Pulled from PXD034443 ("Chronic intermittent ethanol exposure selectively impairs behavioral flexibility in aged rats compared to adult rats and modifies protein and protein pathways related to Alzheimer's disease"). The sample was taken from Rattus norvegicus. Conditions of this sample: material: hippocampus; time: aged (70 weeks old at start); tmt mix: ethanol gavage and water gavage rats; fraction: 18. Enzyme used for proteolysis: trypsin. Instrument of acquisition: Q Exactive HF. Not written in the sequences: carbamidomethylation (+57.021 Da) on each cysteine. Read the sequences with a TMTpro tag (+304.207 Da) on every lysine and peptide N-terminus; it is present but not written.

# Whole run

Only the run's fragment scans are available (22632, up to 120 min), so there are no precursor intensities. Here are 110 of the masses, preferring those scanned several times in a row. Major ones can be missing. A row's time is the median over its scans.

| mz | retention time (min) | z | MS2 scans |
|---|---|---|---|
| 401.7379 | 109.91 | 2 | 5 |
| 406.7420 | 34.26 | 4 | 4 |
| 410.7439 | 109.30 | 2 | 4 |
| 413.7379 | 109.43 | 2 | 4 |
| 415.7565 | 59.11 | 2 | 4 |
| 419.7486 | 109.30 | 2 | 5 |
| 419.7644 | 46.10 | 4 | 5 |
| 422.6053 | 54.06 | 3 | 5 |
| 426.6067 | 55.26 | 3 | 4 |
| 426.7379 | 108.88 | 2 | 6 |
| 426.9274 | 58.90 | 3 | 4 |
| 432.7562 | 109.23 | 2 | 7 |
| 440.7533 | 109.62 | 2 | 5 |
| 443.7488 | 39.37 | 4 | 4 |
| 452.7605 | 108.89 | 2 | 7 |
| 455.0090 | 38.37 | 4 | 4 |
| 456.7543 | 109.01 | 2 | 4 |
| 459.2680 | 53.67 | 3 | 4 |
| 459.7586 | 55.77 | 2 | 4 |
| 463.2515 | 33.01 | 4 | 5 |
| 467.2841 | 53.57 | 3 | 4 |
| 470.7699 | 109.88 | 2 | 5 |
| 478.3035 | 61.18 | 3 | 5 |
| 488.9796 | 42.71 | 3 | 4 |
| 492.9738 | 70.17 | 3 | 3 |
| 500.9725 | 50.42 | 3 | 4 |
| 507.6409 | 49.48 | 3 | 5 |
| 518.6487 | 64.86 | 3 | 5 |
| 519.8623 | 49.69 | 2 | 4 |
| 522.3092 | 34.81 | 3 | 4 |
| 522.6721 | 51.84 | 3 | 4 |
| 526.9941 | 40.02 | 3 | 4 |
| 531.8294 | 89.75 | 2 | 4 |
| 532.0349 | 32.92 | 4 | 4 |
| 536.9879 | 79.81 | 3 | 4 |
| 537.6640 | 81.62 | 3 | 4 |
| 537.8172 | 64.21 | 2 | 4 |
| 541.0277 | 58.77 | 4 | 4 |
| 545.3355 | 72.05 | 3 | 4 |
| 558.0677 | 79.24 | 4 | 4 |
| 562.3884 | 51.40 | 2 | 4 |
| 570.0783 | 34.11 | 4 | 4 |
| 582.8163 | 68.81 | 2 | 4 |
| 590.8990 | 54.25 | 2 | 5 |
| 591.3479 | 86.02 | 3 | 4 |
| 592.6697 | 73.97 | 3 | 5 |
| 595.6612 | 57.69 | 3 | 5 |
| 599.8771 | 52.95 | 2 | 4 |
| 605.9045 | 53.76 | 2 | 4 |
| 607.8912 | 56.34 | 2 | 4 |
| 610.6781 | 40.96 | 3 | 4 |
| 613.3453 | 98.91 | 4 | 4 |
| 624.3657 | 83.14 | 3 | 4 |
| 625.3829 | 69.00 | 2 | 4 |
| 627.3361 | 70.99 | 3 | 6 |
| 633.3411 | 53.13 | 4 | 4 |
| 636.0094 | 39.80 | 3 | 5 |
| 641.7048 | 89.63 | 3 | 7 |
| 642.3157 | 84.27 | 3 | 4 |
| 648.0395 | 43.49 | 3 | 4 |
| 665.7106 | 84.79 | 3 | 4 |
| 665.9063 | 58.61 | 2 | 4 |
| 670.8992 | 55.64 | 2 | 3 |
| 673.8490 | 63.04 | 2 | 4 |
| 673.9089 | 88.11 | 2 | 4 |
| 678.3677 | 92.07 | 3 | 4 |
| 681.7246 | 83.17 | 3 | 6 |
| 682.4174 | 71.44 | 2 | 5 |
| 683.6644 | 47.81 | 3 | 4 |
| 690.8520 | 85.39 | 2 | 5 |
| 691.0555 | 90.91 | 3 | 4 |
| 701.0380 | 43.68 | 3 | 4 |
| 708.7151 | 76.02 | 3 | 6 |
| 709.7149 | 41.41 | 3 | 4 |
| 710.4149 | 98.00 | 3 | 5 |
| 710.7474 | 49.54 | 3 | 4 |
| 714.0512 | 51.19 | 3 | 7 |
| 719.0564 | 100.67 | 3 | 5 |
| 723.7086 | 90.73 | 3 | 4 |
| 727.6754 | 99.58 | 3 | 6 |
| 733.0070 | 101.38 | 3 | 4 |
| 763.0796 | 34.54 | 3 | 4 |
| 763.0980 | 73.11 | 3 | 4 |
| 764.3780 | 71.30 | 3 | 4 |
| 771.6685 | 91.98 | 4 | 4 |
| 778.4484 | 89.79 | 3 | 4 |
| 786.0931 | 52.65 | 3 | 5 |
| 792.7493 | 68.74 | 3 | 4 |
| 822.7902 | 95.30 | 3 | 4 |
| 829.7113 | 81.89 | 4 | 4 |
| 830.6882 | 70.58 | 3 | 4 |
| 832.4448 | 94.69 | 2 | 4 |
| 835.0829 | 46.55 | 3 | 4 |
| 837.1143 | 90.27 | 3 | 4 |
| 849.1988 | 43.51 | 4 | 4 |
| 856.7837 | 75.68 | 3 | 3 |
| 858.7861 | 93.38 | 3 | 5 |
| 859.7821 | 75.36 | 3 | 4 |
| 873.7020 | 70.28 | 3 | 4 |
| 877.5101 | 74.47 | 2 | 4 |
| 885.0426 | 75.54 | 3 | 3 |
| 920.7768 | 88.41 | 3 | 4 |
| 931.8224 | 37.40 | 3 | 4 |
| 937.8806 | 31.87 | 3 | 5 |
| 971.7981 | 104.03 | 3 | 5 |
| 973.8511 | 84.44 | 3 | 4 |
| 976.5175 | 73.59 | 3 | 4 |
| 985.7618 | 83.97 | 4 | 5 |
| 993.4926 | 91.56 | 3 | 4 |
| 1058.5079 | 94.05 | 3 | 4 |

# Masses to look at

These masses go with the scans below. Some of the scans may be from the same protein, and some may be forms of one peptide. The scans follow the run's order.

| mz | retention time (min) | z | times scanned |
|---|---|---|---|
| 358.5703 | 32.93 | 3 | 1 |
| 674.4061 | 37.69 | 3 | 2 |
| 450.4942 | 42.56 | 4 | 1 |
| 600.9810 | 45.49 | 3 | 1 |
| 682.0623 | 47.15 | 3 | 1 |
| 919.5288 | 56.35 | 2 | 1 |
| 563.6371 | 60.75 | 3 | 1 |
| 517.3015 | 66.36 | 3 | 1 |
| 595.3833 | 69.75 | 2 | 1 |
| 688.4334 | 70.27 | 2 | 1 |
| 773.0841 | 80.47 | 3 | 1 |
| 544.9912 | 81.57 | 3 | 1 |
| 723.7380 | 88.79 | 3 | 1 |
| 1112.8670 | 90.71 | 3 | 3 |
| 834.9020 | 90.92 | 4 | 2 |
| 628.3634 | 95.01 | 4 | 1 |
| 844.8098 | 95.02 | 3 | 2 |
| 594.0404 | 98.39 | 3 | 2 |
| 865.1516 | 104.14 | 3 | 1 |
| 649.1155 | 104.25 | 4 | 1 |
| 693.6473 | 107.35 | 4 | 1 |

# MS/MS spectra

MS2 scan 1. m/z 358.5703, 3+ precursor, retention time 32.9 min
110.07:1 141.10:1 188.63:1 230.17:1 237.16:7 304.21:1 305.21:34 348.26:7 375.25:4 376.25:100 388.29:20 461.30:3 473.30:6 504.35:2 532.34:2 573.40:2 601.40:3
Leading candidate: no peptide assigned

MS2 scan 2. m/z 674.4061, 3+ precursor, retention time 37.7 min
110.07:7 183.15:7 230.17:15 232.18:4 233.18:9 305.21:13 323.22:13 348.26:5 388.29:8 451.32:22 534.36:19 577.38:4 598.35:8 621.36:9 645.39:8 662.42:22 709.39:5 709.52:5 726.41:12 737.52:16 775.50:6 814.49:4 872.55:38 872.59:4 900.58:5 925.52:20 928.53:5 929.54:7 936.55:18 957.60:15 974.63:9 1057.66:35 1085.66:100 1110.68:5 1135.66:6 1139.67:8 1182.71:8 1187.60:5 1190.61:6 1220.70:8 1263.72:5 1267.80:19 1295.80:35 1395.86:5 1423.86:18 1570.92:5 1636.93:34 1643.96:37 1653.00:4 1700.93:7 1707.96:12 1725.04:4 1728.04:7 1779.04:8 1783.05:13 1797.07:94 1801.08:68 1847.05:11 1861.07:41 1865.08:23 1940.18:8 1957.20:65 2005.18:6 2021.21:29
Leading candidate: KYGQPIQM[Oxidation]K
Reliability: 0.99
Protein: Heat shock 70 kDa protein 4L (Hspa4l, F7F2F3)
Marked peaks:
110.07 7 ?
183.15 7 ?
230.17 15 ?
232.18 4 ?
233.18 9 ?
305.21 13 intact tag
323.22 13 ?
348.26 5 ?
388.29 8 ?
451.32 22 y1+
534.36 19 y2-CH4SO+
577.38 4 ?
598.35 8 y2+
621.36 9 ?
645.39 8 ?
662.42 22 y3-CH4SO+
709.39 5 y3-NH3+
709.52 5 a1+
726.41 12 y3+
737.52 16 b1+
775.50 6 y4-CH4SO+
814.49 4 ?
872.55 38 y5-CH4SO+
872.59 4 a2+
900.58 5 b2+
925.52 20 ?
928.53 5 ?
929.54 7 ?
936.55 18 y5+
957.60 15 b3+
974.63 9 ?
1057.66 35 a4+
1085.66 100 b4+
1110.68 5 ?
1135.66 6 ?
1139.67 8 ?
1182.71 8 b5+
1187.60 5 ?
1190.61 6 ?
1220.70 8 y8-CH4SO+
1263.72 5 ?
1267.80 19 a6+
1295.80 35 b6+
1395.86 5 a7+
1423.86 18 b7+
1570.92 5 ?
1636.93 34 ?
1643.96 37 ?
1653.00 4 ?
1700.93 7 ?
1707.96 12 ?
1725.04 4 ?
1728.04 7 ?
1779.04 8 ?
1783.05 13 ?
1797.07 94 ?
1801.08 68 ?
1847.05 11 ?
1861.07 41 ?
1865.08 23 ?
1940.18 8 ?
1957.20 65 ?
2005.18 6 ?
2021.21 29 parent+

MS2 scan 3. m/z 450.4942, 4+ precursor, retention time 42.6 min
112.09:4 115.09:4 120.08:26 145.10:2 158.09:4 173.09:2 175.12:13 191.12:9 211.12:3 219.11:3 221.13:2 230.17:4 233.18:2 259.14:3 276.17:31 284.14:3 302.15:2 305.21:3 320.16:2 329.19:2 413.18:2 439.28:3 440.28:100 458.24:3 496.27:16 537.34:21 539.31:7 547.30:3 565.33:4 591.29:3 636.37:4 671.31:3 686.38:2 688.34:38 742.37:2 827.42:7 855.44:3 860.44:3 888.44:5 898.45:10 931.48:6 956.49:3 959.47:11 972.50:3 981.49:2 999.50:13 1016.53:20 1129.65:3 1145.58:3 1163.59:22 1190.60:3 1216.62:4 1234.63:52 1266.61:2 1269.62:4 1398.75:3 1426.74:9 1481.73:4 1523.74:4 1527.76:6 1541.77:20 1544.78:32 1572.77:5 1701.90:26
Leading candidate: PYAFTARPWETR
Reliability: 0.99
Protein: NADH-ubiquinone oxidoreductase 75 kDa subunit, mitochondrial (Ndufs1, Q66HF1)
Marked peaks:
112.09 4 imm. R-NH3
115.09 4 ?
120.08 26 imm. F
145.10 2 internal TA-CO
158.09 4 y1-NH3+
173.09 2 internal TA
175.12 13 y1+
191.12 9 internal AF-CO
211.12 3 ?
219.11 3 internal AF
221.13 2 ?
230.17 4 ?
233.18 2 ?
259.14 3 y2-NH3+
276.17 31 y2+
284.14 3 internal PW
302.15 2 internal AFT-H2O
305.21 3 intact tag
320.16 2 internal AFT
329.19 2 internal TAR
413.18 2 internal PWE
439.28 3 ?
440.28 100 ?
458.24 3 y7++
496.27 16 ?
537.34 21 a2+
539.31 7 ?
547.30 3 ?
565.33 4 b2+
591.29 3 y4+
636.37 4 b3+
671.31 3 y5-NH3+
686.38 2 ?
688.34 38 y5+
742.37 2 ?
827.42 7 y6-NH3+
855.44 3 ?
860.44 3 ?
888.44 5 ?
898.45 10 y7-NH3+
931.48 6 ?
956.49 3 ?
959.47 11 ?
972.50 3 ?
981.49 2 ?
999.50 13 y8-NH3+
1016.53 20 y8+
1129.65 3 ?
1145.58 3 y9-H2O+
1163.59 22 y9+
1190.60 3 ?
1216.62 4 y10-H2O+
1234.63 52 y10+
1266.61 2 ?
1269.62 4 ?
1398.75 3 ?
1426.74 9 ?
1481.73 4 ?
1523.74 4 ?
1527.76 6 ?
1541.77 20 ?
1544.78 32 ?
1572.77 5 ?
1701.90 26 ?

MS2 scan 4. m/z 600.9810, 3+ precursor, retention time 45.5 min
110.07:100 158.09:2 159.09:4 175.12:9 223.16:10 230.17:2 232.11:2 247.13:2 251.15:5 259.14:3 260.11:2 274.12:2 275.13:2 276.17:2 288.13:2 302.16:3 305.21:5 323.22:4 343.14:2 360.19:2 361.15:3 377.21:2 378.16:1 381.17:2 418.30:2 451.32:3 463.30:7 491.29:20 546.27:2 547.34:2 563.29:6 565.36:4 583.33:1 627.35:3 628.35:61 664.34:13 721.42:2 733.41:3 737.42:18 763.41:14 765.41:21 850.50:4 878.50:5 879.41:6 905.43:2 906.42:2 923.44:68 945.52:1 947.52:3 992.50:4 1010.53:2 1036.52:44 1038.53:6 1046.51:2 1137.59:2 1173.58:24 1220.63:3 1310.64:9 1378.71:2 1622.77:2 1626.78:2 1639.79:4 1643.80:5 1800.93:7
Leading candidate: WHHICVTWTTR
Reliability: 0.99
Protein: Neuronal pentraxin-1 (Nptx1, P47971)
Marked peaks:
110.07 100 imm. H
158.09 2 y1-NH3+
159.09 4 imm. W
175.12 9 y1+
223.16 10 internal HI-CO
230.17 2 ?
232.11 2 internal CV-CO
247.13 2 internal HH-CO
251.15 5 internal HI
259.14 3 y2-NH3+
260.11 2 internal CV
274.12 2 internal IC
275.13 2 internal HH
276.17 2 y2+
288.13 2 internal TW
302.16 3 ?
305.21 5 intact tag
323.22 4 ?
343.14 2 internal CVT-H2O
360.19 2 y3-NH3+
361.15 3 internal CVT
377.21 2 y3+
378.16 1 ?
381.17 2 ?
418.30 2 ?
451.32 3 ?
463.30 7 a1+
491.29 20 b1+
546.27 2 y4-NH3+
547.34 2 ?
563.29 6 y4+
565.36 4 ?
583.33 1 ?
627.35 3 ?
628.35 61 b2+
664.34 13 y5+
721.42 2 ?
733.41 3 ?
737.42 18 a3+
763.41 14 y6+
765.41 21 b3+
850.50 4 a4+
878.50 5 b4+
879.41 6 ?
905.43 2 y7-H2O+
906.42 2 y7-NH3+
923.44 68 y7+
945.52 1 ?
947.52 3 ?
992.50 4 ?
1010.53 2 a5+
1036.52 44 y8+
1038.53 6 b5+
1046.51 2 ?
1137.59 2 b6+
1173.58 24 y9+
1220.63 3 b7-H2O+
1310.64 9 y10+
1378.71 2 ?
1622.77 2 ?
1626.78 2 ?
1639.79 4 ?
1643.80 5 ?
1800.93 7 parent+

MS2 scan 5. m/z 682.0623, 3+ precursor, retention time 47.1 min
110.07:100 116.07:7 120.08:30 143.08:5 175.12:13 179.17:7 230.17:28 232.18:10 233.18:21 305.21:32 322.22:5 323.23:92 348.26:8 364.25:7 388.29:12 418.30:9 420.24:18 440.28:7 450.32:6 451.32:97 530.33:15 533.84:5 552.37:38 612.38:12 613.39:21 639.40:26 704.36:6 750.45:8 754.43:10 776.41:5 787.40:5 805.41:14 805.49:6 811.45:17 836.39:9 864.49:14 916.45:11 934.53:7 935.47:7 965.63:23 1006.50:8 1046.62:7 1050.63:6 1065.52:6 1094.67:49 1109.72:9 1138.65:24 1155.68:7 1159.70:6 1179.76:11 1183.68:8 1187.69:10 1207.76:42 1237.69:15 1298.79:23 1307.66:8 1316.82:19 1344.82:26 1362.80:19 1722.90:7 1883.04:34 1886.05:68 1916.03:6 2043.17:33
Leading candidate: KTSLAVTASMPSSR
Reliability: 0.90
Protein: Nuclear pore membrane glycoprotein 210 (Nup210, P11654)
Marked peaks:
110.07 100 ?
116.07 7 ?
120.08 30 ?
143.08 5 ?
175.12 13 y1+
179.17 7 ?
230.17 28 ?
232.18 10 ?
233.18 21 ?
305.21 32 intact tag
322.22 5 ?
323.23 92 ?
348.26 8 ?
364.25 7 ?
388.29 12 ?
418.30 9 ?
420.24 18 ?
440.28 7 ?
450.32 6 ?
451.32 97 ?
530.33 15 ?
533.84 5 ?
552.37 38 ?
612.38 12 ?
613.39 21 ?
639.40 26 ?
704.36 6 ?
750.45 8 ?
754.43 10 ?
776.41 5 ?
787.40 5 ?
805.41 14 ?
805.49 6 ?
811.45 17 ?
836.39 9 y8+
864.49 14 ?
916.45 11 ?
934.53 7 ?
935.47 7 y9+
965.63 23 ?
1006.50 8 y10+
1046.62 7 ?
1050.63 6 ?
1065.52 6 ?
1094.67 49 ?
1109.72 9 b5+
1138.65 24 ?
1155.68 7 ?
1159.70 6 ?
1179.76 11 ?
1183.68 8 ?
1187.69 10 ?
1207.76 42 ?
1237.69 15 ?
1298.79 23 ?
1307.66 8 y13+
1316.82 19 ?
1344.82 26 ?
1362.80 19 ?
1722.90 7 ?
1883.04 34 ?
1886.05 68 ?
1916.03 6 ?
2043.17 33 ?

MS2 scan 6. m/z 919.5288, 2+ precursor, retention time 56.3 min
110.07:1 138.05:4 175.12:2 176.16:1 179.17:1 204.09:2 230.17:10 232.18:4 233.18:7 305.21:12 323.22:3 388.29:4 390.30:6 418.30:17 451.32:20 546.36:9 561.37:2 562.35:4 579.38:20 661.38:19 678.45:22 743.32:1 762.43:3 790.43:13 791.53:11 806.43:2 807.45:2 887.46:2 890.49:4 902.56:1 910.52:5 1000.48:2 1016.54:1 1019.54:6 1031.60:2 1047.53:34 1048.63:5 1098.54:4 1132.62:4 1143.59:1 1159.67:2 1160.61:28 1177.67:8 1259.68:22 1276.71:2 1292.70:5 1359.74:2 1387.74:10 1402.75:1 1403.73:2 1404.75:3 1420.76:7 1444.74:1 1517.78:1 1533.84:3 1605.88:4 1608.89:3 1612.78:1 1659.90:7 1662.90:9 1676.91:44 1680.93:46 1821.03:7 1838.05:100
Leading candidate: LQDEQEIVQK
Reliability: 0.99
Protein: Spectrin repeat containing nuclear envelope protein 1 (Syne1, A0ABK0LEP2)
Marked peaks:
110.07 1 ?
138.05 4 ?
175.12 2 ?
176.16 1 ?
179.17 1 ?
204.09 2 ?
230.17 10 ?
232.18 4 ?
233.18 7 ?
305.21 12 intact tag
323.22 3 ?
388.29 4 ?
390.30 6 a1+
418.30 17 b1+
451.32 20 y1+
546.36 9 b2+
561.37 2 y2-H2O+
562.35 4 y2-NH3+
579.38 20 y2+
661.38 19 b3+
678.45 22 y3+
743.32 1 ?
762.43 3 a4+
790.43 13 b4+
791.53 11 y4+
806.43 2 ?
807.45 2 ?
887.46 2 ?
890.49 4 ?
902.56 1 y5-H2O+
910.52 5 parent-H2O++
1000.48 2 ?
1016.54 1 ?
1019.54 6 a6+
1031.60 2 y6-NH3+
1047.53 34 b6+
1048.63 5 y6+
1098.54 4 ?
1132.62 4 a7+
1143.59 1 b7-NH3+
1159.67 2 y7-H2O+
1160.61 28 b7+
1177.67 8 y7+
1259.68 22 b8+
1276.71 2 ?
1292.70 5 y8+
1359.74 2 a9+
1387.74 10 b9+
1402.75 1 y9-H2O+
1403.73 2 y9-NH3+
1404.75 3 ?
1420.76 7 y9+
1444.74 1 ?
1517.78 1 ?
1533.84 3 ?
1605.88 4 ?
1608.89 3 ?
1612.78 1 ?
1659.90 7 ?
1662.90 9 ?
1676.91 44 ?
1680.93 46 ?
1821.03 7 ?
1838.05 100 parent+

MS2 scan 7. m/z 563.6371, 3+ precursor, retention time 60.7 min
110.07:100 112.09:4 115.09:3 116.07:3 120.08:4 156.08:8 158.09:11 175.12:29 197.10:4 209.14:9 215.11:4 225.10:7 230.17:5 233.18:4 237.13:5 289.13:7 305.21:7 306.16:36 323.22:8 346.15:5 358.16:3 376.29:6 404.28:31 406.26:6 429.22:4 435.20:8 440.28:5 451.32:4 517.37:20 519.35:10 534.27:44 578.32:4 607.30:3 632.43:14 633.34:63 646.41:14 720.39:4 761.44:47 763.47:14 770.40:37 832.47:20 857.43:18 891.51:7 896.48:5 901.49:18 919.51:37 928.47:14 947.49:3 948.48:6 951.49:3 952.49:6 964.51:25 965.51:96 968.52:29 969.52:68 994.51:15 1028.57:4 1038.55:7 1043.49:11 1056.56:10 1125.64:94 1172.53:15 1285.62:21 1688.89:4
Leading candidate: VLEDASHVVEMR
Reliability: 0.99
Protein: Spectrin repeat containing nuclear envelope protein 1 (Syne1, A0ABK0LEP2)
Marked peaks:
110.07 100 imm. H
112.09 4 imm. R-NH3
115.09 3 ?
116.07 3 ?
120.08 4 ?
156.08 8 ?
158.09 11 y1-NH3+
175.12 29 y1+
197.10 4 internal SH-CO
209.14 9 internal HV-CO
215.11 4 ?
225.10 7 internal SH
230.17 5 ?
233.18 4 ?
237.13 5 internal HV
289.13 7 y2-NH3+
305.21 7 intact tag
306.16 36 y2+
323.22 8 ?
346.15 5 ?
358.16 3 internal LED
376.29 6 a1+
404.28 31 b1+
406.26 6 ?
429.22 4 y7++
435.20 8 y3+
440.28 5 ?
451.32 4 ?
517.37 20 b2+
519.35 10 ?
534.27 44 y4+
578.32 4 b8++
607.30 3 ?
632.43 14 ?
633.34 63 y5+
646.41 14 b3+
720.39 4 ?
761.44 47 b4+
763.47 14 ?
770.40 37 y6+
832.47 20 b5+
857.43 18 y7+
891.51 7 a6+
896.48 5 ?
901.49 18 b6-H2O+
919.51 37 b6+
928.47 14 y8+
947.49 3 ?
948.48 6 ?
951.49 3 ?
952.49 6 ?
964.51 25 ?
965.51 96 ?
968.52 29 ?
969.52 68 ?
994.51 15 ?
1028.57 4 a7+
1038.55 7 b7-H2O+
1043.49 11 y9+
1056.56 10 b7+
1125.64 94 ?
1172.53 15 y10+
1285.62 21 y11+
1688.89 4 parent+

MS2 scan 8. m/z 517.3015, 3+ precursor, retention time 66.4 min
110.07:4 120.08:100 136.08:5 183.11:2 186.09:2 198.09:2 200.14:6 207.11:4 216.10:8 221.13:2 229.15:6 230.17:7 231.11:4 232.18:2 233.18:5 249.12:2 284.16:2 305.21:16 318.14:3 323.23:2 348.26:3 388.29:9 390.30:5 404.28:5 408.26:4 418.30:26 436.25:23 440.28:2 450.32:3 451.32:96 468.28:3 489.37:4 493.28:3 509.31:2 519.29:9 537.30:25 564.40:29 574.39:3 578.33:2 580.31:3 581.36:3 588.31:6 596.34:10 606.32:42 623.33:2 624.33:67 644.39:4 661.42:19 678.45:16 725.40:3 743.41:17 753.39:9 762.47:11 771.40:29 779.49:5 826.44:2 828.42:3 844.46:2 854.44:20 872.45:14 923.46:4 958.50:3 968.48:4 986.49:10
Leading candidate: MTSFTNLK
Reliability: 0.99
Protein: small monomeric GTPase (Rab33a, D3ZCU8)
Marked peaks:
110.07 4 ?
120.08 100 imm. F
136.08 5 ?
183.11 2 ?
186.09 2 ?
198.09 2 internal TN-H2O
200.14 6 ?
207.11 4 ?
216.10 8 internal TN
221.13 2 internal FT-CO
229.15 6 ?
230.17 7 ?
231.11 4 internal FT-H2O
232.18 2 ?
233.18 5 ?
249.12 2 internal FT
284.16 2 ?
305.21 16 intact tag
318.14 3 ?
323.23 2 ?
348.26 3 ?
388.29 9 ?
390.30 5 ?
404.28 5 ?
408.26 4 a1+
418.30 26 ?
436.25 23 b1+
440.28 2 ?
450.32 3 ?
451.32 96 y1+
468.28 3 ?
489.37 4 ?
493.28 3 ?
509.31 2 a2+
519.29 9 b2-H2O+
537.30 25 b2+
564.40 29 y2+
574.39 3 ?
578.33 2 ?
580.31 3 ?
581.36 3 ?
588.31 6 ?
596.34 10 a3+
606.32 42 b3-H2O+
623.33 2 ?
624.33 67 b3+
644.39 4 ?
661.42 19 y3-NH3+
678.45 16 y3+
725.40 3 ?
743.41 17 a4+
753.39 9 b4-H2O+
762.47 11 y4-NH3+
771.40 29 b4+
779.49 5 y4+
826.44 2 ?
828.42 3 ?
844.46 2 a5+
854.44 20 b5-H2O+
872.45 14 b5+
923.46 4 ?
958.50 3 a6+
968.48 4 b6-H2O+
986.49 10 b6+

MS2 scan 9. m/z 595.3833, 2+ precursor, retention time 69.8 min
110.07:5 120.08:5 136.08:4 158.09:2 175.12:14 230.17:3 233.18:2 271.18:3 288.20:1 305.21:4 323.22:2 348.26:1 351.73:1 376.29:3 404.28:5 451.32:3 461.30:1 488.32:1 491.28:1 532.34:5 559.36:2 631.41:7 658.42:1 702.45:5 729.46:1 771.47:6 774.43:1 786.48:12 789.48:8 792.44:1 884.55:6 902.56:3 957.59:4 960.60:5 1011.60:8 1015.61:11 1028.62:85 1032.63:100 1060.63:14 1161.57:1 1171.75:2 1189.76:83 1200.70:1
Leading candidate: VGAVASLIR
Reliability: 0.99
Protein: Carboxypeptidase Q (Cpq, Q6IRK9)
Marked peaks:
110.07 5 ?
120.08 5 ?
136.08 4 ?
158.09 2 y1-NH3+
175.12 14 y1+
230.17 3 ?
233.18 2 ?
271.18 3 y2-NH3+
288.20 1 y2+
305.21 4 intact tag
323.22 2 ?
348.26 1 ?
351.73 1 ?
376.29 3 a1+
404.28 5 b1+
451.32 3 ?
461.30 1 b2+
488.32 1 y4+
491.28 1 ?
532.34 5 b3+
559.36 2 y5+
631.41 7 b4+
658.42 1 y6+
702.45 5 b5+
729.46 1 y7+
771.47 6 b6-H2O+
774.43 1 ?
786.48 12 y8+
789.48 8 b6+
792.44 1 ?
884.55 6 b7-H2O+
902.56 3 b7+
957.59 4 ?
960.60 5 ?
1011.60 8 ?
1015.61 11 ?
1028.62 85 ?
1032.63 100 ?
1060.63 14 ?
1161.57 1 ?
1171.75 2 ?
1189.76 83 parent+
1200.70 1 ?

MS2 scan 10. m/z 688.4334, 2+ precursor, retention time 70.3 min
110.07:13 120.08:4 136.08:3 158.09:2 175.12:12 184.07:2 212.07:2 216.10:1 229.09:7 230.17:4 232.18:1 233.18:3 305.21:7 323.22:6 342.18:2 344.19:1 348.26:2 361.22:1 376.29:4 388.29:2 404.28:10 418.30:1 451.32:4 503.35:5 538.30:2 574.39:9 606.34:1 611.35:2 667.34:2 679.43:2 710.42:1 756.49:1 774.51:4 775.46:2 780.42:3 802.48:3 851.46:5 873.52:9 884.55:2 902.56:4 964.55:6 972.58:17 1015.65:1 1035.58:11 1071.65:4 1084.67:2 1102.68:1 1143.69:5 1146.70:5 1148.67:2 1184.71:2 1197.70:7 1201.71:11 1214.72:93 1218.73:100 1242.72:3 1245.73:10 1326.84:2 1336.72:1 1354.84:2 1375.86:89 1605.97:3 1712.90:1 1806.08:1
Leading candidate: VVALSQLSVR
Reliability: 0.99
Protein: Spectrin repeat containing nuclear envelope protein 1 (Syne1, A0ABK0LEP2)
Marked peaks:
110.07 13 ?
120.08 4 ?
136.08 3 ?
158.09 2 y1-NH3+
175.12 12 y1+
184.07 2 ?
212.07 2 ?
216.10 1 ?
229.09 7 ?
230.17 4 ?
232.18 1 ?
233.18 3 ?
305.21 7 intact tag
323.22 6 ?
342.18 2 ?
344.19 1 y3-NH3+
348.26 2 ?
361.22 1 y3+
376.29 4 a1+
388.29 2 ?
404.28 10 b1+
418.30 1 ?
451.32 4 ?
503.35 5 b2+
538.30 2 ?
574.39 9 b3+
606.34 1 ?
611.35 2 ?
667.34 2 ?
679.43 2 parent-H2O++
710.42 1 ?
756.49 1 b5-H2O+
774.51 4 b5+
775.46 2 ?
780.42 3 ?
802.48 3 y7+
851.46 5 ?
873.52 9 y8+
884.55 2 b6-H2O+
902.56 4 b6+
964.55 6 ?
972.58 17 y9+
1015.65 1 b7+
1035.58 11 ?
1071.65 4 ?
1084.67 2 b8-H2O+
1102.68 1 b8+
1143.69 5 ?
1146.70 5 ?
1148.67 2 ?
1184.71 2 ?
1197.70 7 ?
1201.71 11 ?
1214.72 93 ?
1218.73 100 ?
1242.72 3 ?
1245.73 10 ?
1326.84 2 ?
1336.72 1 ?
1354.84 2 ?
1375.86 89 parent+
1605.97 3 ?
1712.90 1 ?
1806.08 1 ?

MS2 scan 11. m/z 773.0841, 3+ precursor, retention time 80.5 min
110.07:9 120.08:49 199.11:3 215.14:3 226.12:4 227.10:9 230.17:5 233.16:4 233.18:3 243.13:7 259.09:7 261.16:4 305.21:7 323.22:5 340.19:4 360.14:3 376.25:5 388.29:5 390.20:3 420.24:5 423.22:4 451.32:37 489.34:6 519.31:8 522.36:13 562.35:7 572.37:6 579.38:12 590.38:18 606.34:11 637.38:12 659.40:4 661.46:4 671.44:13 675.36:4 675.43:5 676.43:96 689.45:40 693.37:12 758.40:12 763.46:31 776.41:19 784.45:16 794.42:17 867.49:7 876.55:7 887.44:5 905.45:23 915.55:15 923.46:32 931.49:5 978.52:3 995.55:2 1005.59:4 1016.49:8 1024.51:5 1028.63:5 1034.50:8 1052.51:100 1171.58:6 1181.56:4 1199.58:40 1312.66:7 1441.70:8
Leading candidate: DVSSTEEFLELSPQK
Reliability: 0.99
Protein: Gigaxonin (Gan, A6IZH1)
Marked peaks:
110.07 9 ?
120.08 49 imm. F
199.11 3 ?
215.14 3 internal LE-CO
226.12 4 internal PQ
227.10 9 ?
230.17 5 ?
233.16 4 internal FL-CO
233.18 3 ?
243.13 7 internal LE
259.09 7 internal EE
261.16 4 internal FL
305.21 7 intact tag
323.22 5 ?
340.19 4 ?
360.14 3 internal TEE
376.25 5 ?
388.29 5 ?
390.20 3 internal EFL
420.24 5 b1+
423.22 4 ?
451.32 37 y1+
489.34 6 ?
519.31 8 b2+
522.36 13 ?
562.35 7 y2-NH3+
572.37 6 ?
579.38 12 y2+
590.38 18 ?
606.34 11 b3+
637.38 12 ?
659.40 4 y3-NH3+
661.46 4 ?
671.44 13 ?
675.36 4 b4-H2O+
675.43 5 ?
676.43 96 y3+
689.45 40 ?
693.37 12 b4+
758.40 12 ?
763.46 31 y4+
776.41 19 b5-H2O+
784.45 16 ?
794.42 17 b5+
867.49 7 ?
876.55 7 y5+
887.44 5 ?
905.45 23 b6-H2O+
915.55 15 ?
923.46 32 b6+
931.49 5 ?
978.52 3 ?
995.55 2 ?
1005.59 4 y6+
1016.49 8 ?
1024.51 5 a7+
1028.63 5 ?
1034.50 8 b7-H2O+
1052.51 100 b7+
1171.58 6 a8+
1181.56 4 b8-H2O+
1199.58 40 b8+
1312.66 7 b9+
1441.70 8 b10+

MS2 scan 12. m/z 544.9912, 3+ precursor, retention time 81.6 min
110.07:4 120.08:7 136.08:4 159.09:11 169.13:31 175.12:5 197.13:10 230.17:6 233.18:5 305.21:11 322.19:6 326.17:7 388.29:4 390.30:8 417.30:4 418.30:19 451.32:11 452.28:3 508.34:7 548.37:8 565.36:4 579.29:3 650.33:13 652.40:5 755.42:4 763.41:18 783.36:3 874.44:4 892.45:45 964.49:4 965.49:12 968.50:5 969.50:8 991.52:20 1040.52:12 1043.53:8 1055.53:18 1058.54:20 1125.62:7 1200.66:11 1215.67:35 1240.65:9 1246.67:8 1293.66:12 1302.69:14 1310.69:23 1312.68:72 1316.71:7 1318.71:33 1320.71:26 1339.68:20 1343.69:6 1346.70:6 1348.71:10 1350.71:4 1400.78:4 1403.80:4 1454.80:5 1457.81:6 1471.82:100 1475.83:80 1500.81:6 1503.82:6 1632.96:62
Leading candidate: no reliable match

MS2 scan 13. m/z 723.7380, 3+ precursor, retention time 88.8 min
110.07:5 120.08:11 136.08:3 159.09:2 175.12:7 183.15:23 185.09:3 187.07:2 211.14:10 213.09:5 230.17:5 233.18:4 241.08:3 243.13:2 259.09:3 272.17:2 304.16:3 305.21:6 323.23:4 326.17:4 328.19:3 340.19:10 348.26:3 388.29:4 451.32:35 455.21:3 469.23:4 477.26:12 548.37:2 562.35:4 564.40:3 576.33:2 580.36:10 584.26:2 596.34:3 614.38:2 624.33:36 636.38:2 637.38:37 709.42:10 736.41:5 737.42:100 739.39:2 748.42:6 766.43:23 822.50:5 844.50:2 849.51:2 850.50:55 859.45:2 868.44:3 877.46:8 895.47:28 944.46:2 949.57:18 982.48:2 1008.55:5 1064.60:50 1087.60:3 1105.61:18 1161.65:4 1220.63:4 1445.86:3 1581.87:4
Leading candidate: GDFLIVDPIEEGEK
Reliability: 0.99
Protein: Probable RNA-binding protein EIF1AD (Eif1ad, Q5RKI6)
Marked peaks:
110.07 5 ?
120.08 11 imm. F
136.08 3 ?
159.09 2 ?
175.12 7 ?
183.15 23 internal PI-CO
185.09 3 internal DP-CO
187.07 2 internal EG
211.14 10 internal PI
213.09 5 internal DP
230.17 5 ?
233.18 4 ?
241.08 3 internal EE-H2O
243.13 2 internal IE
259.09 3 internal EE
272.17 2 ?
304.16 3 ?
305.21 6 intact tag
323.23 4 ?
326.17 4 internal DPI
328.19 3 internal IVD
340.19 10 internal PIE
348.26 3 ?
388.29 4 ?
451.32 35 y1+
455.21 3 internal DPIE
469.23 4 internal PIEE
477.26 12 b2+
548.37 2 ?
562.35 4 y2-H2O+
564.40 3 ?
576.33 2 ?
580.36 10 y2+
584.26 2 ?
596.34 3 a3+
614.38 2 ?
624.33 36 b3+
636.38 2 ?
637.38 37 y3+
709.42 10 a4+
736.41 5 ?
737.42 100 b4+
739.39 2 ?
748.42 6 y4-H2O+
766.43 23 y4+
822.50 5 a5+
844.50 2 ?
849.51 2 ?
850.50 55 b5+
859.45 2 ?
868.44 3 ?
877.46 8 y5-H2O+
895.47 28 y5+
944.46 2 ?
949.57 18 b6+
982.48 2 ?
1008.55 5 y6+
1064.60 50 b7+
1087.60 3 y7-H2O+
1105.61 18 y7+
1161.65 4 b8+
1220.63 4 y8+
1445.86 3 ?
1581.87 4 ?

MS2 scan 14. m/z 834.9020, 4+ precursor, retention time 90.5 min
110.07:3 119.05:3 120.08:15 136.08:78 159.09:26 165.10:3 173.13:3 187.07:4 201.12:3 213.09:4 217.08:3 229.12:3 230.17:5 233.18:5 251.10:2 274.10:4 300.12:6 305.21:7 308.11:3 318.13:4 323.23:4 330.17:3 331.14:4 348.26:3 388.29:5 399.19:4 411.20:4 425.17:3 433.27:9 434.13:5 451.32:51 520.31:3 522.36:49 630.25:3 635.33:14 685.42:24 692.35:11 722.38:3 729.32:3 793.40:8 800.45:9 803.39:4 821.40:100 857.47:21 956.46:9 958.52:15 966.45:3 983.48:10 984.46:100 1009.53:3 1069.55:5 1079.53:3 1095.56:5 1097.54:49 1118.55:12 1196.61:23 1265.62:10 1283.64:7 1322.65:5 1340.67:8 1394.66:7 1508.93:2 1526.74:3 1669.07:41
Leading candidate: QSDGEYLVSGWSETVEFCTGDYAK
Reliability: 0.99
Protein: Phytanoyl-CoA hydroxylase-interacting protein (Phyhip, Q568Z9)
Marked peaks:
110.07 3 ?
119.05 3 ?
120.08 15 imm. F
136.08 78 imm. Y
159.09 26 imm. W
165.10 3 ?
173.13 3 internal TV-CO
187.07 4 internal GE
201.12 3 internal TV
213.09 4 ?
217.08 3 internal SE
229.12 3 internal VE
230.17 5 ?
233.18 5 ?
251.10 2 ?
274.10 4 internal TGD
300.12 6 internal SET-H2O
305.21 7 intact tag
308.11 3 internal FC
318.13 4 internal SET
323.23 4 ?
330.17 3 internal ETV
331.14 4 internal SGW
348.26 3 ?
388.29 5 ?
399.19 4 ?
411.20 4 ?
425.17 3 ?
433.27 9 b1+
434.13 5 internal CTGD
451.32 51 y1+
520.31 3 b2+
522.36 49 y2+
630.25 3 ?
635.33 14 b3+
685.42 24 y3+
692.35 11 b4+
722.38 3 ?
729.32 3 ?
793.40 8 a5+
800.45 9 y4+
803.39 4 b5-H2O+
821.40 100 b5+
857.47 21 y5+
956.46 9 a6+
958.52 15 y6+
966.45 3 b6-H2O+
983.48 10 ?
984.46 100 b6+
1009.53 3 ?
1069.55 5 a7+
1079.53 3 b7-H2O+
1095.56 5 ?
1097.54 49 b7+
1118.55 12 y7+
1196.61 23 b8+
1265.62 10 y8+
1283.64 7 b9+
1322.65 5 b10-H2O+
1340.67 8 b10+
1394.66 7 y9+
1508.93 2 ?
1526.74 3 b11+
1669.07 41 ?

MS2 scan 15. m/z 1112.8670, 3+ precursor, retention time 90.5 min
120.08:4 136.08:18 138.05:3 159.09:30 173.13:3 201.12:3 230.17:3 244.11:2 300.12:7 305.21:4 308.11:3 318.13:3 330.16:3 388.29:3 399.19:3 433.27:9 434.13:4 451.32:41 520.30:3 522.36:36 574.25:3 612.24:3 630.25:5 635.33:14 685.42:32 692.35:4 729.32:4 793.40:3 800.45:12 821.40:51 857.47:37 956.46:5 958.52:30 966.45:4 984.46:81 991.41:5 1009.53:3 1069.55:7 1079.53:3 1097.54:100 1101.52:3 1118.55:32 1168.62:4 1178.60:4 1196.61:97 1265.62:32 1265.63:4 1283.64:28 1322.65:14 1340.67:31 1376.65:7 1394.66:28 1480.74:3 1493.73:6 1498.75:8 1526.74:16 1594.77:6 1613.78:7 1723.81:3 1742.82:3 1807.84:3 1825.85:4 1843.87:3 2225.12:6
The same neutral mass as scan 14, at another charge and at about the same time. The peaks in common include that scan's y2+, y3+, y4+, y5+, y6+, y7+, y8+ and y9+.
Leading candidate: QSDGEYLVSGWSETVEFCTGDYAK
Reliability: 0.99
Protein: Phytanoyl-CoA hydroxylase-interacting protein (Phyhip, Q568Z9)
Marked peaks:
120.08 4 imm. F
136.08 18 imm. Y
138.05 3 ?
159.09 30 imm. W
173.13 3 internal TV-CO
201.12 3 internal TV
230.17 3 ?
244.11 2 internal GW
300.12 7 internal SET-H2O
305.21 4 intact tag
308.11 3 internal FC
318.13 3 internal SET
330.16 3 internal ETV
388.29 3 ?
399.19 3 ?
433.27 9 b1+
434.13 4 internal CTGD
451.32 41 y1+
520.30 3 b2+
522.36 36 y2+
574.25 3 ?
612.24 3 ?
630.25 5 ?
635.33 14 b3+
685.42 32 y3+
692.35 4 b4+
729.32 4 ?
793.40 3 a5+
800.45 12 y4+
821.40 51 b5+
857.47 37 y5+
956.46 5 a6+
958.52 30 y6+
966.45 4 b6-H2O+
984.46 81 b6+
991.41 5 ?
1009.53 3 ?
1069.55 7 a7+
1079.53 3 b7-H2O+
1097.54 100 b7+
1101.52 3 y7-NH3+
1118.55 32 y7+
1168.62 4 a8+
1178.60 4 b8-H2O+
1196.61 97 b8+
1265.62 32 y8+
1265.63 4 b9-H2O+
1283.64 28 b9+
1322.65 14 b10-H2O+
1340.67 31 b10+
1376.65 7 y9-H2O+
1394.66 28 y9+
1480.74 3 ?
1493.73 6 y10+
1498.75 8 a11+
1526.74 16 b11+
1594.77 6 y11+
1613.78 7 b12+
1723.81 3 y12+
1742.82 3 b13+
1807.84 3 ?
1825.85 4 b14-H2O+
1843.87 3 b14+
2225.12 6 ?

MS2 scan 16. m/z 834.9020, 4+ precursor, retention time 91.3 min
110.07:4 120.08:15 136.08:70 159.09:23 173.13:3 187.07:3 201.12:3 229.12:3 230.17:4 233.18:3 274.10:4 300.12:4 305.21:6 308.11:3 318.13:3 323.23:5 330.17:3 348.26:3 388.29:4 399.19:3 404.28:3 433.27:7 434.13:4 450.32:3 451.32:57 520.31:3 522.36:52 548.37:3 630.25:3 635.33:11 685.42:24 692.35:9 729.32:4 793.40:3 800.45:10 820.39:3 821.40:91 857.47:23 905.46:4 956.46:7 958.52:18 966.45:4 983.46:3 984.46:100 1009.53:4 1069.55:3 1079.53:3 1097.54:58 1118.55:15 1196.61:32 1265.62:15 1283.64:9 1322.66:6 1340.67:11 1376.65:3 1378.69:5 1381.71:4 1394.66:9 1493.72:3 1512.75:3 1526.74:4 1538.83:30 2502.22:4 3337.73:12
The same precursor as scan 14. Recurring here: that scan's y2+, y3+, y4+, y5+, y6+, y7+, y8+ and y9+.
Leading candidate: QSDGEYLVSGWSETVEFCTGDYAK
Reliability: 0.99
Protein: Phytanoyl-CoA hydroxylase-interacting protein (Phyhip, Q568Z9)
Marked peaks:
110.07 4 ?
120.08 15 imm. F
136.08 70 imm. Y
159.09 23 imm. W
173.13 3 internal TV-CO
187.07 3 internal GE
201.12 3 internal TV
229.12 3 internal VE
230.17 4 ?
233.18 3 ?
274.10 4 internal TGD
300.12 4 internal SET-H2O
305.21 6 intact tag
308.11 3 internal FC
318.13 3 internal SET
323.23 5 ?
330.17 3 internal ETV
348.26 3 ?
388.29 4 ?
399.19 3 ?
404.28 3 ?
433.27 7 b1+
434.13 4 internal CTGD
450.32 3 ?
451.32 57 y1+
520.31 3 b2+
522.36 52 y2+
548.37 3 ?
630.25 3 ?
635.33 11 b3+
685.42 24 y3+
692.35 9 b4+
729.32 4 ?
793.40 3 a5+
800.45 10 y4+
820.39 3 ?
821.40 91 b5+
857.47 23 y5+
905.46 4 ?
956.46 7 a6+
958.52 18 y6+
966.45 4 b6-H2O+
983.46 3 ?
984.46 100 b6+
1009.53 4 ?
1069.55 3 a7+
1079.53 3 b7-H2O+
1097.54 58 b7+
1118.55 15 y7+
1196.61 32 b8+
1265.62 15 y8+
1283.64 9 b9+
1322.66 6 b10-H2O+
1340.67 11 b10+
1376.65 3 y9-H2O+
1378.69 5 ?
1381.71 4 ?
1394.66 9 y9+
1493.72 3 y10+
1512.75 3 ?
1526.74 4 b11+
1538.83 30 ?
2502.22 4 ?
3337.73 12 ?

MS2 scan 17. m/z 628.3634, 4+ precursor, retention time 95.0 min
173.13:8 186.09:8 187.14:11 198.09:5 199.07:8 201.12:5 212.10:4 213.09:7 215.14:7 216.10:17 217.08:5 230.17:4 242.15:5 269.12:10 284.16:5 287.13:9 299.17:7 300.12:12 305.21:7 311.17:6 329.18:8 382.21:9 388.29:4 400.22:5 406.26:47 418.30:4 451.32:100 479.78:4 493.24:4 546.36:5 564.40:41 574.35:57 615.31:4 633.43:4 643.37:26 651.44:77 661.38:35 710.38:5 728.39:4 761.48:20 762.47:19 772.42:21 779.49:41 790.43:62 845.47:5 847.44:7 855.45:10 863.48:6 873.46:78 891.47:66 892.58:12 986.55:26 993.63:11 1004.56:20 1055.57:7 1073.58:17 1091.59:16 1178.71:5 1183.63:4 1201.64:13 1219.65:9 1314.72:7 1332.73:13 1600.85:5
Leading candidate: TPASETLSQLGQTLQSLK
Reliability: 0.99
Protein: Neuronal pentraxin-1 (Nptx1, P47971)
Marked peaks:
173.13 8 internal LS-CO
186.09 8 internal GQ
187.14 11 internal TL-CO
198.09 5 internal SQ-H2O
199.07 8 internal SE-H2O
201.12 5 internal LS
212.10 4 ?
213.09 7 ?
215.14 7 internal TL
216.10 17 internal SQ
217.08 5 internal SE
230.17 4 ?
242.15 5 internal QL
269.12 10 internal GQT-H2O
284.16 5 ?
287.13 9 internal GQT
299.17 7 internal QLG
300.12 12 ?
305.21 7 intact tag
311.17 6 internal LSQ-H2O
329.18 8 internal LSQ
382.21 9 ?
388.29 4 ?
400.22 5 internal LGQT
406.26 47 b1+
418.30 4 ?
451.32 100 y1+
479.78 4 ?
493.24 4 ?
546.36 5 a3+
564.40 41 y2+
574.35 57 b3+
615.31 4 ?
633.43 4 y3-H2O+
643.37 26 b4-H2O+
651.44 77 y3+
661.38 35 b4+
710.38 5 ?
728.39 4 ?
761.48 20 y4-H2O+
762.47 19 y4-NH3+
772.42 21 b5-H2O+
779.49 41 y4+
790.43 62 b5+
845.47 5 ?
847.44 7 ?
855.45 10 ?
863.48 6 a6+
873.46 78 b6-H2O+
891.47 66 b6+
892.58 12 y5+
986.55 26 b7-H2O+
993.63 11 y6+
1004.56 20 b7+
1055.57 7 ?
1073.58 17 b8-H2O+
1091.59 16 b8+
1178.71 5 y8+
1183.63 4 ?
1201.64 13 b9-H2O+
1219.65 9 b9+
1314.72 7 b10-H2O+
1332.73 13 b10+
1600.85 5 b13-H2O+

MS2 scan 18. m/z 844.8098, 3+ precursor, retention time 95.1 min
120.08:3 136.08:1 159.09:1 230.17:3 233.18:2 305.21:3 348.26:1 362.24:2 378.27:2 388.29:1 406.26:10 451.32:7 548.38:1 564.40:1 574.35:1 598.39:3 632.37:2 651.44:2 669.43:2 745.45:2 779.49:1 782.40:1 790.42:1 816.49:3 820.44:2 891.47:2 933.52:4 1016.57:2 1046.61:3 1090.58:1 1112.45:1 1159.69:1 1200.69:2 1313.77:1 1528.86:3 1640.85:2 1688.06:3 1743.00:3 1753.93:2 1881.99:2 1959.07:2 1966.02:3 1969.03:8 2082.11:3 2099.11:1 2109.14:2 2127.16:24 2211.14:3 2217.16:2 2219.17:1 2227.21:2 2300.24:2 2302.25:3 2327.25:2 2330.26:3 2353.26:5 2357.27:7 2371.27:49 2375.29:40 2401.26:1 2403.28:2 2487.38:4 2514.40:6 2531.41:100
Leading candidate: unknown

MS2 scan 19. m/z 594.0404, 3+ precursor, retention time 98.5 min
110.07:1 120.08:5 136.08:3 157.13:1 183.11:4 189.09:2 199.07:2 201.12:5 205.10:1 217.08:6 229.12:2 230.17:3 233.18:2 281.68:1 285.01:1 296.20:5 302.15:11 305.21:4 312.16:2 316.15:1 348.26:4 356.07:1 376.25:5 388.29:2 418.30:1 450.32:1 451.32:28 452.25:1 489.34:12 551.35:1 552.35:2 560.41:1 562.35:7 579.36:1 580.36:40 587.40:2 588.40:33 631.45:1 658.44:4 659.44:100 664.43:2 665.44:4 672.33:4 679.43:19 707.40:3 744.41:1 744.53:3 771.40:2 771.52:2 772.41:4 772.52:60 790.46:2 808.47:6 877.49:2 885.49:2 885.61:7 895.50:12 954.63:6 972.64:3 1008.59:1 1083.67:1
Leading candidate: ALVALLSEVEK
Reliability: 0.99
Protein: Spectrin repeat containing nuclear envelope protein 1 (Syne1, A0ABK0LEP2)
Marked peaks:
110.07 1 ?
120.08 5 ?
136.08 3 ?
157.13 1 ?
183.11 4 internal LS-H2O
189.09 2 internal SE-CO
199.07 2 internal SE-H2O
201.12 5 internal LS
205.10 1 ?
217.08 6 internal SE
229.12 2 internal EV
230.17 3 ?
233.18 2 ?
281.68 1 y2-H2O++
285.01 1 ?
296.20 5 ?
302.15 11 ?
305.21 4 intact tag
312.16 2 ?
316.15 1 internal SEV
348.26 4 a1+
356.07 1 ?
376.25 5 b1+
388.29 2 ?
418.30 1 ?
450.32 1 ?
451.32 28 y1+
452.25 1 ?
489.34 12 b2+
551.35 1 ?
552.35 2 ?
560.41 1 a3+
562.35 7 y2-H2O+
579.36 1 ?
580.36 40 y2+
587.40 2 ?
588.40 33 b3+
631.45 1 a4+
658.44 4 ?
659.44 100 b4+
664.43 2 ?
665.44 4 ?
672.33 4 ?
679.43 19 y3+
707.40 3 ?
744.41 1 ?
744.53 3 a5+
771.40 2 ?
771.52 2 ?
772.41 4 ?
772.52 60 b5+
790.46 2 y4-H2O+
808.47 6 y4+
877.49 2 y5-H2O+
885.49 2 ?
885.61 7 b6+
895.50 12 y5+
954.63 6 b7-H2O+
972.64 3 b7+
1008.59 1 y6+
1083.67 1 b8-H2O+

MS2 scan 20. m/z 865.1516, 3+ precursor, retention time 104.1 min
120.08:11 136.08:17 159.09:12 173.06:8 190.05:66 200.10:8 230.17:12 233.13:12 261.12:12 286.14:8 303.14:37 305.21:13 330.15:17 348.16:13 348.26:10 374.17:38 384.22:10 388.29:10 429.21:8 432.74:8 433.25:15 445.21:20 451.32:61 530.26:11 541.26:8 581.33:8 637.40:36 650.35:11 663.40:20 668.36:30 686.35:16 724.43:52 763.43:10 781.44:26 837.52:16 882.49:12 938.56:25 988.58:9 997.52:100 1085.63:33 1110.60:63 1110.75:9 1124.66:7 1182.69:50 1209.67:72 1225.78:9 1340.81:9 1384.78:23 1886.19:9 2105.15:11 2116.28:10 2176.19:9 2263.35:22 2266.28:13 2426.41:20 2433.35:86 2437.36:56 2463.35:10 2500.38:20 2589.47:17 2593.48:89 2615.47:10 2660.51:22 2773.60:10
Leading candidate: EFSITDLVPYSVTLSWK
Reliability: 0.99
Protein: Heat shock 70 kDa protein 4L (Hspa4l, F7F2F3)
Marked peaks:
120.08 11 imm. F
136.08 17 imm. Y
159.09 12 imm. W
173.06 8 ?
190.05 66 ?
200.10 8 ?
230.17 12 ?
233.13 12 ?
261.12 12 ?
286.14 8 ?
303.14 37 ?
305.21 13 intact tag
330.15 17 internal PYS-H2O
348.16 13 internal PYS
348.26 10 ?
374.17 38 ?
384.22 10 ?
388.29 10 ?
429.21 8 ?
432.74 8 ?
433.25 15 ?
445.21 20 ?
451.32 61 y1+
530.26 11 ?
541.26 8 ?
581.33 8 b2+
637.40 36 y2+
650.35 11 b3-H2O+
663.40 20 ?
668.36 30 b3+
686.35 16 ?
724.43 52 y3+
763.43 10 b4-H2O+
781.44 26 b4+
837.52 16 y4+
882.49 12 b5+
938.56 25 y5+
988.58 9 ?
997.52 100 b6+
1085.63 33 ?
1110.60 63 b7+
1110.75 9 ?
1124.66 7 y7+
1182.69 50 ?
1209.67 72 b8+
1225.78 9 ?
1340.81 9 ?
1384.78 23 y9+
1886.19 9 ?
2105.15 11 ?
2116.28 10 ?
2176.19 9 ?
2263.35 22 ?
2266.28 13 ?
2426.41 20 ?
2433.35 86 ?
2437.36 56 ?
2463.35 10 ?
2500.38 20 ?
2589.47 17 ?
2593.48 89 ?
2615.47 10 ?
2660.51 22 ?
2773.60 10 ?

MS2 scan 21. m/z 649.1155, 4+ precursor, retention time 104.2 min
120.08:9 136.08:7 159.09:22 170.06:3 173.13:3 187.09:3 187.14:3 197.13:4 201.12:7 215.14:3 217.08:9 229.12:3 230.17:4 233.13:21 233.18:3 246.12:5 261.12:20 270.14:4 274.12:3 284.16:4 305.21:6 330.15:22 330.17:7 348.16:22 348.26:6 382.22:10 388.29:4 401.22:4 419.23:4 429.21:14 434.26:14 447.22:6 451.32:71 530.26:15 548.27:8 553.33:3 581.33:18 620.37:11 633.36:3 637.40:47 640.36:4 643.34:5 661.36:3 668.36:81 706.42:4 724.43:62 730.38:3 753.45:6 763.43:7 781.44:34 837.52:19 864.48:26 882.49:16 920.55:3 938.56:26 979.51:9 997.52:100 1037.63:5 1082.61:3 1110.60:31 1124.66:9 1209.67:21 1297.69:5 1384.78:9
Same neutral mass as scan 20, in a different charge state and at about the same time. Shared peaks include that scan's b8+, y1+, y2+, y3+, y4+, y5+, y7+ and y9+.
Leading candidate: EFSITDLVPYSVTLSWK
Reliability: 0.99
Protein: Heat shock 70 kDa protein 4L (Hspa4l, F7F2F3)
Marked peaks:
120.08 9 imm. F
136.08 7 imm. Y
159.09 22 imm. W
170.06 3 ?
173.13 3 internal SI-CO
187.09 3 ?
187.14 3 internal IT-CO
197.13 4 internal VP
201.12 7 internal SI
215.14 3 internal IT
217.08 9 internal TD
229.12 3 internal DL
230.17 4 ?
233.13 21 internal PY-CO
233.18 3 ?
246.12 5 internal SW-CO
261.12 20 internal PY
270.14 4 ?
274.12 3 internal SW
284.16 4 ?
305.21 6 intact tag
330.15 22 internal PYS-H2O
330.17 7 internal ITD
348.16 22 internal PYS
348.26 6 ?
382.22 10 ?
388.29 4 ?
401.22 4 ?
419.23 4 ?
429.21 14 ?
434.26 14 b1+
447.22 6 internal VPYS
451.32 71 y1+
530.26 15 ?
548.27 8 internal PYSVT
553.33 3 a2+
581.33 18 b2+
620.37 11 y2-NH3+
633.36 3 ?
637.40 47 y2+
640.36 4 a3+
643.34 5 ?
661.36 3 internal PYSVTL
668.36 81 b3+
706.42 4 y3-H2O+
724.43 62 y3+
730.38 3 ?
753.45 6 a4+
763.43 7 b4-H2O+
781.44 34 b4+
837.52 19 y4+
864.48 26 b5-H2O+
882.49 16 b5+
920.55 3 y5-H2O+
938.56 26 y5+
979.51 9 b6-H2O+
997.52 100 b6+
1037.63 5 y6+
1082.61 3 a7+
1110.60 31 b7+
1124.66 9 y7+
1209.67 21 b8+
1297.69 5 ?
1384.78 9 y9+

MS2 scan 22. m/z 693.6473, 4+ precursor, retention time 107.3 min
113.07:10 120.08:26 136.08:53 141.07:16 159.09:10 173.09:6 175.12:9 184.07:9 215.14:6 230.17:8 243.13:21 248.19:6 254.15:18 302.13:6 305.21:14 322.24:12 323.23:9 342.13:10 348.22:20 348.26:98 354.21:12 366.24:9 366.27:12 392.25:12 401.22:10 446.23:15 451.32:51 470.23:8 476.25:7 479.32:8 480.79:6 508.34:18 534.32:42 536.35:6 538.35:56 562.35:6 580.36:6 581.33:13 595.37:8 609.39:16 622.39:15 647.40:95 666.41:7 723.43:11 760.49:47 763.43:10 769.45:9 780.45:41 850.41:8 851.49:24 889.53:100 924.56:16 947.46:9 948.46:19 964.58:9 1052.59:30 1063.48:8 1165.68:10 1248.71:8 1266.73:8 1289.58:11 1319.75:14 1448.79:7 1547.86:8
Leading candidate: SAAILEYLTAEVLELAGNASK
Reliability: 0.99
Protein: Histone H2A.Z (H2az1, P0C0S7)
Marked peaks:
113.07 10 ?
120.08 26 ?
136.08 53 imm. Y
141.07 16 ?
159.09 10 ?
173.09 6 internal TA
175.12 9 ?
184.07 9 ?
215.14 6 internal LT
230.17 8 ?
243.13 21 internal LE
248.19 6 ?
254.15 18 ?
302.13 6 internal TAE
305.21 14 intact tag
322.24 12 ?
323.23 9 ?
342.13 10 ?
348.22 20 ?
348.26 98 ?
354.21 12 ?
366.24 9 ?
366.27 12 ?
392.25 12 b1+
401.22 10 ?
446.23 15 ?
451.32 51 y1+
470.23 8 ?
476.25 7 ?
479.32 8 ?
480.79 6 ?
508.34 18 ?
534.32 42 b3+
536.35 6 ?
538.35 56 y2+
562.35 6 ?
580.36 6 ?
581.33 13 ?
595.37 8 ?
609.39 16 y3+
622.39 15 ?
647.40 95 b4+
666.41 7 ?
723.43 11 y4+
760.49 47 b5+
763.43 10 y5-NH3+
769.45 9 ?
780.45 41 y5+
850.41 8 ?
851.49 24 y6+
889.53 100 b6+
924.56 16 ?
947.46 9 ?
948.46 19 ?
964.58 9 y7+
1052.59 30 b7+
1063.48 8 ?
1165.68 10 b8+
1248.71 8 b9-H2O+
1266.73 8 b9+
1289.58 11 ?
1319.75 14 b10-H2O+
1448.79 7 b11-H2O+
1547.86 8 b12-H2O+

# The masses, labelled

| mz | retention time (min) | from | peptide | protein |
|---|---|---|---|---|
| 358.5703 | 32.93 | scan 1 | not assigned | - |
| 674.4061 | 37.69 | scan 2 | KYGQPIQM[Oxidation]K | Hspa4l |
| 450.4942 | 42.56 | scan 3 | PYAFTARPWETR | Ndufs1 |
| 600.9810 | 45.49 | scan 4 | WHHICVTWTTR | Nptx1 |
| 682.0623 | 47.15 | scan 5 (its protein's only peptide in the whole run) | KTSLAVTASMPSSR | Nup210 (rests on one peptide) |
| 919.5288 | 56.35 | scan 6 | LQDEQEIVQK | Syne1 |
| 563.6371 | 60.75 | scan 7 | VLEDASHVVEMR | Syne1 |
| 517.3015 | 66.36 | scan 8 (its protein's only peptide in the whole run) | MTSFTNLK | Rab33a (rests on one peptide) |
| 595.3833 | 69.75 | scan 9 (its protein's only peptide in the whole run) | VGAVASLIR | Cpq (rests on one peptide) |
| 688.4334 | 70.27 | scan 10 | VVALSQLSVR | Syne1 |
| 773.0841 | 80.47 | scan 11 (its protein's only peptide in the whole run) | DVSSTEEFLELSPQK | Gan (rests on one peptide) |
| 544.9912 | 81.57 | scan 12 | not assigned | - |
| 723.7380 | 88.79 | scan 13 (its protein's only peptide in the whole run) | GDFLIVDPIEEGEK | Eif1ad (rests on one peptide) |
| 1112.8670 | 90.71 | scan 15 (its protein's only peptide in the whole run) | QSDGEYLVSGWSETVEFCTGDYAK | Phyhip (rests on one peptide) |
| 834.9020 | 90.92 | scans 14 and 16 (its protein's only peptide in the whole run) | QSDGEYLVSGWSETVEFCTGDYAK | Phyhip (rests on one peptide) |
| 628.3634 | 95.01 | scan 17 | TPASETLSQLGQTLQSLK | Nptx1 |
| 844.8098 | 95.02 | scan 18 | not assigned | - |
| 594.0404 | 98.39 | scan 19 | ALVALLSEVEK | Syne1 |
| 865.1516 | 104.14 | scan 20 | EFSITDLVPYSVTLSWK | Hspa4l |
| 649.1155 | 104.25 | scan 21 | EFSITDLVPYSVTLSWK | Hspa4l |
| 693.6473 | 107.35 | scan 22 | SAAILEYLTAEVLELAGNASK | H2az1 |

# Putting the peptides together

- Scans 2, 20 and 21: 2 peptides of Heat shock 70 kDa protein 4L (Hspa4l, F7F2F3). These scans cover residues 570-586 and 862-870 of its 1017 residues.
- Scans 4 and 17: 2 peptides of Neuronal pentraxin-1 (Nptx1, P47971). These scans cover residues 124-141 and 312-322 of its 432 residues.
- Scans 6, 7, 10 and 19: 4 peptides of Spectrin repeat containing nuclear envelope protein 1 (Syne1, A0ABK0LEP2). These scans cover residues 21-30, 1206-1216, 2089-2100 and 6140-6149 of its 8820 residues.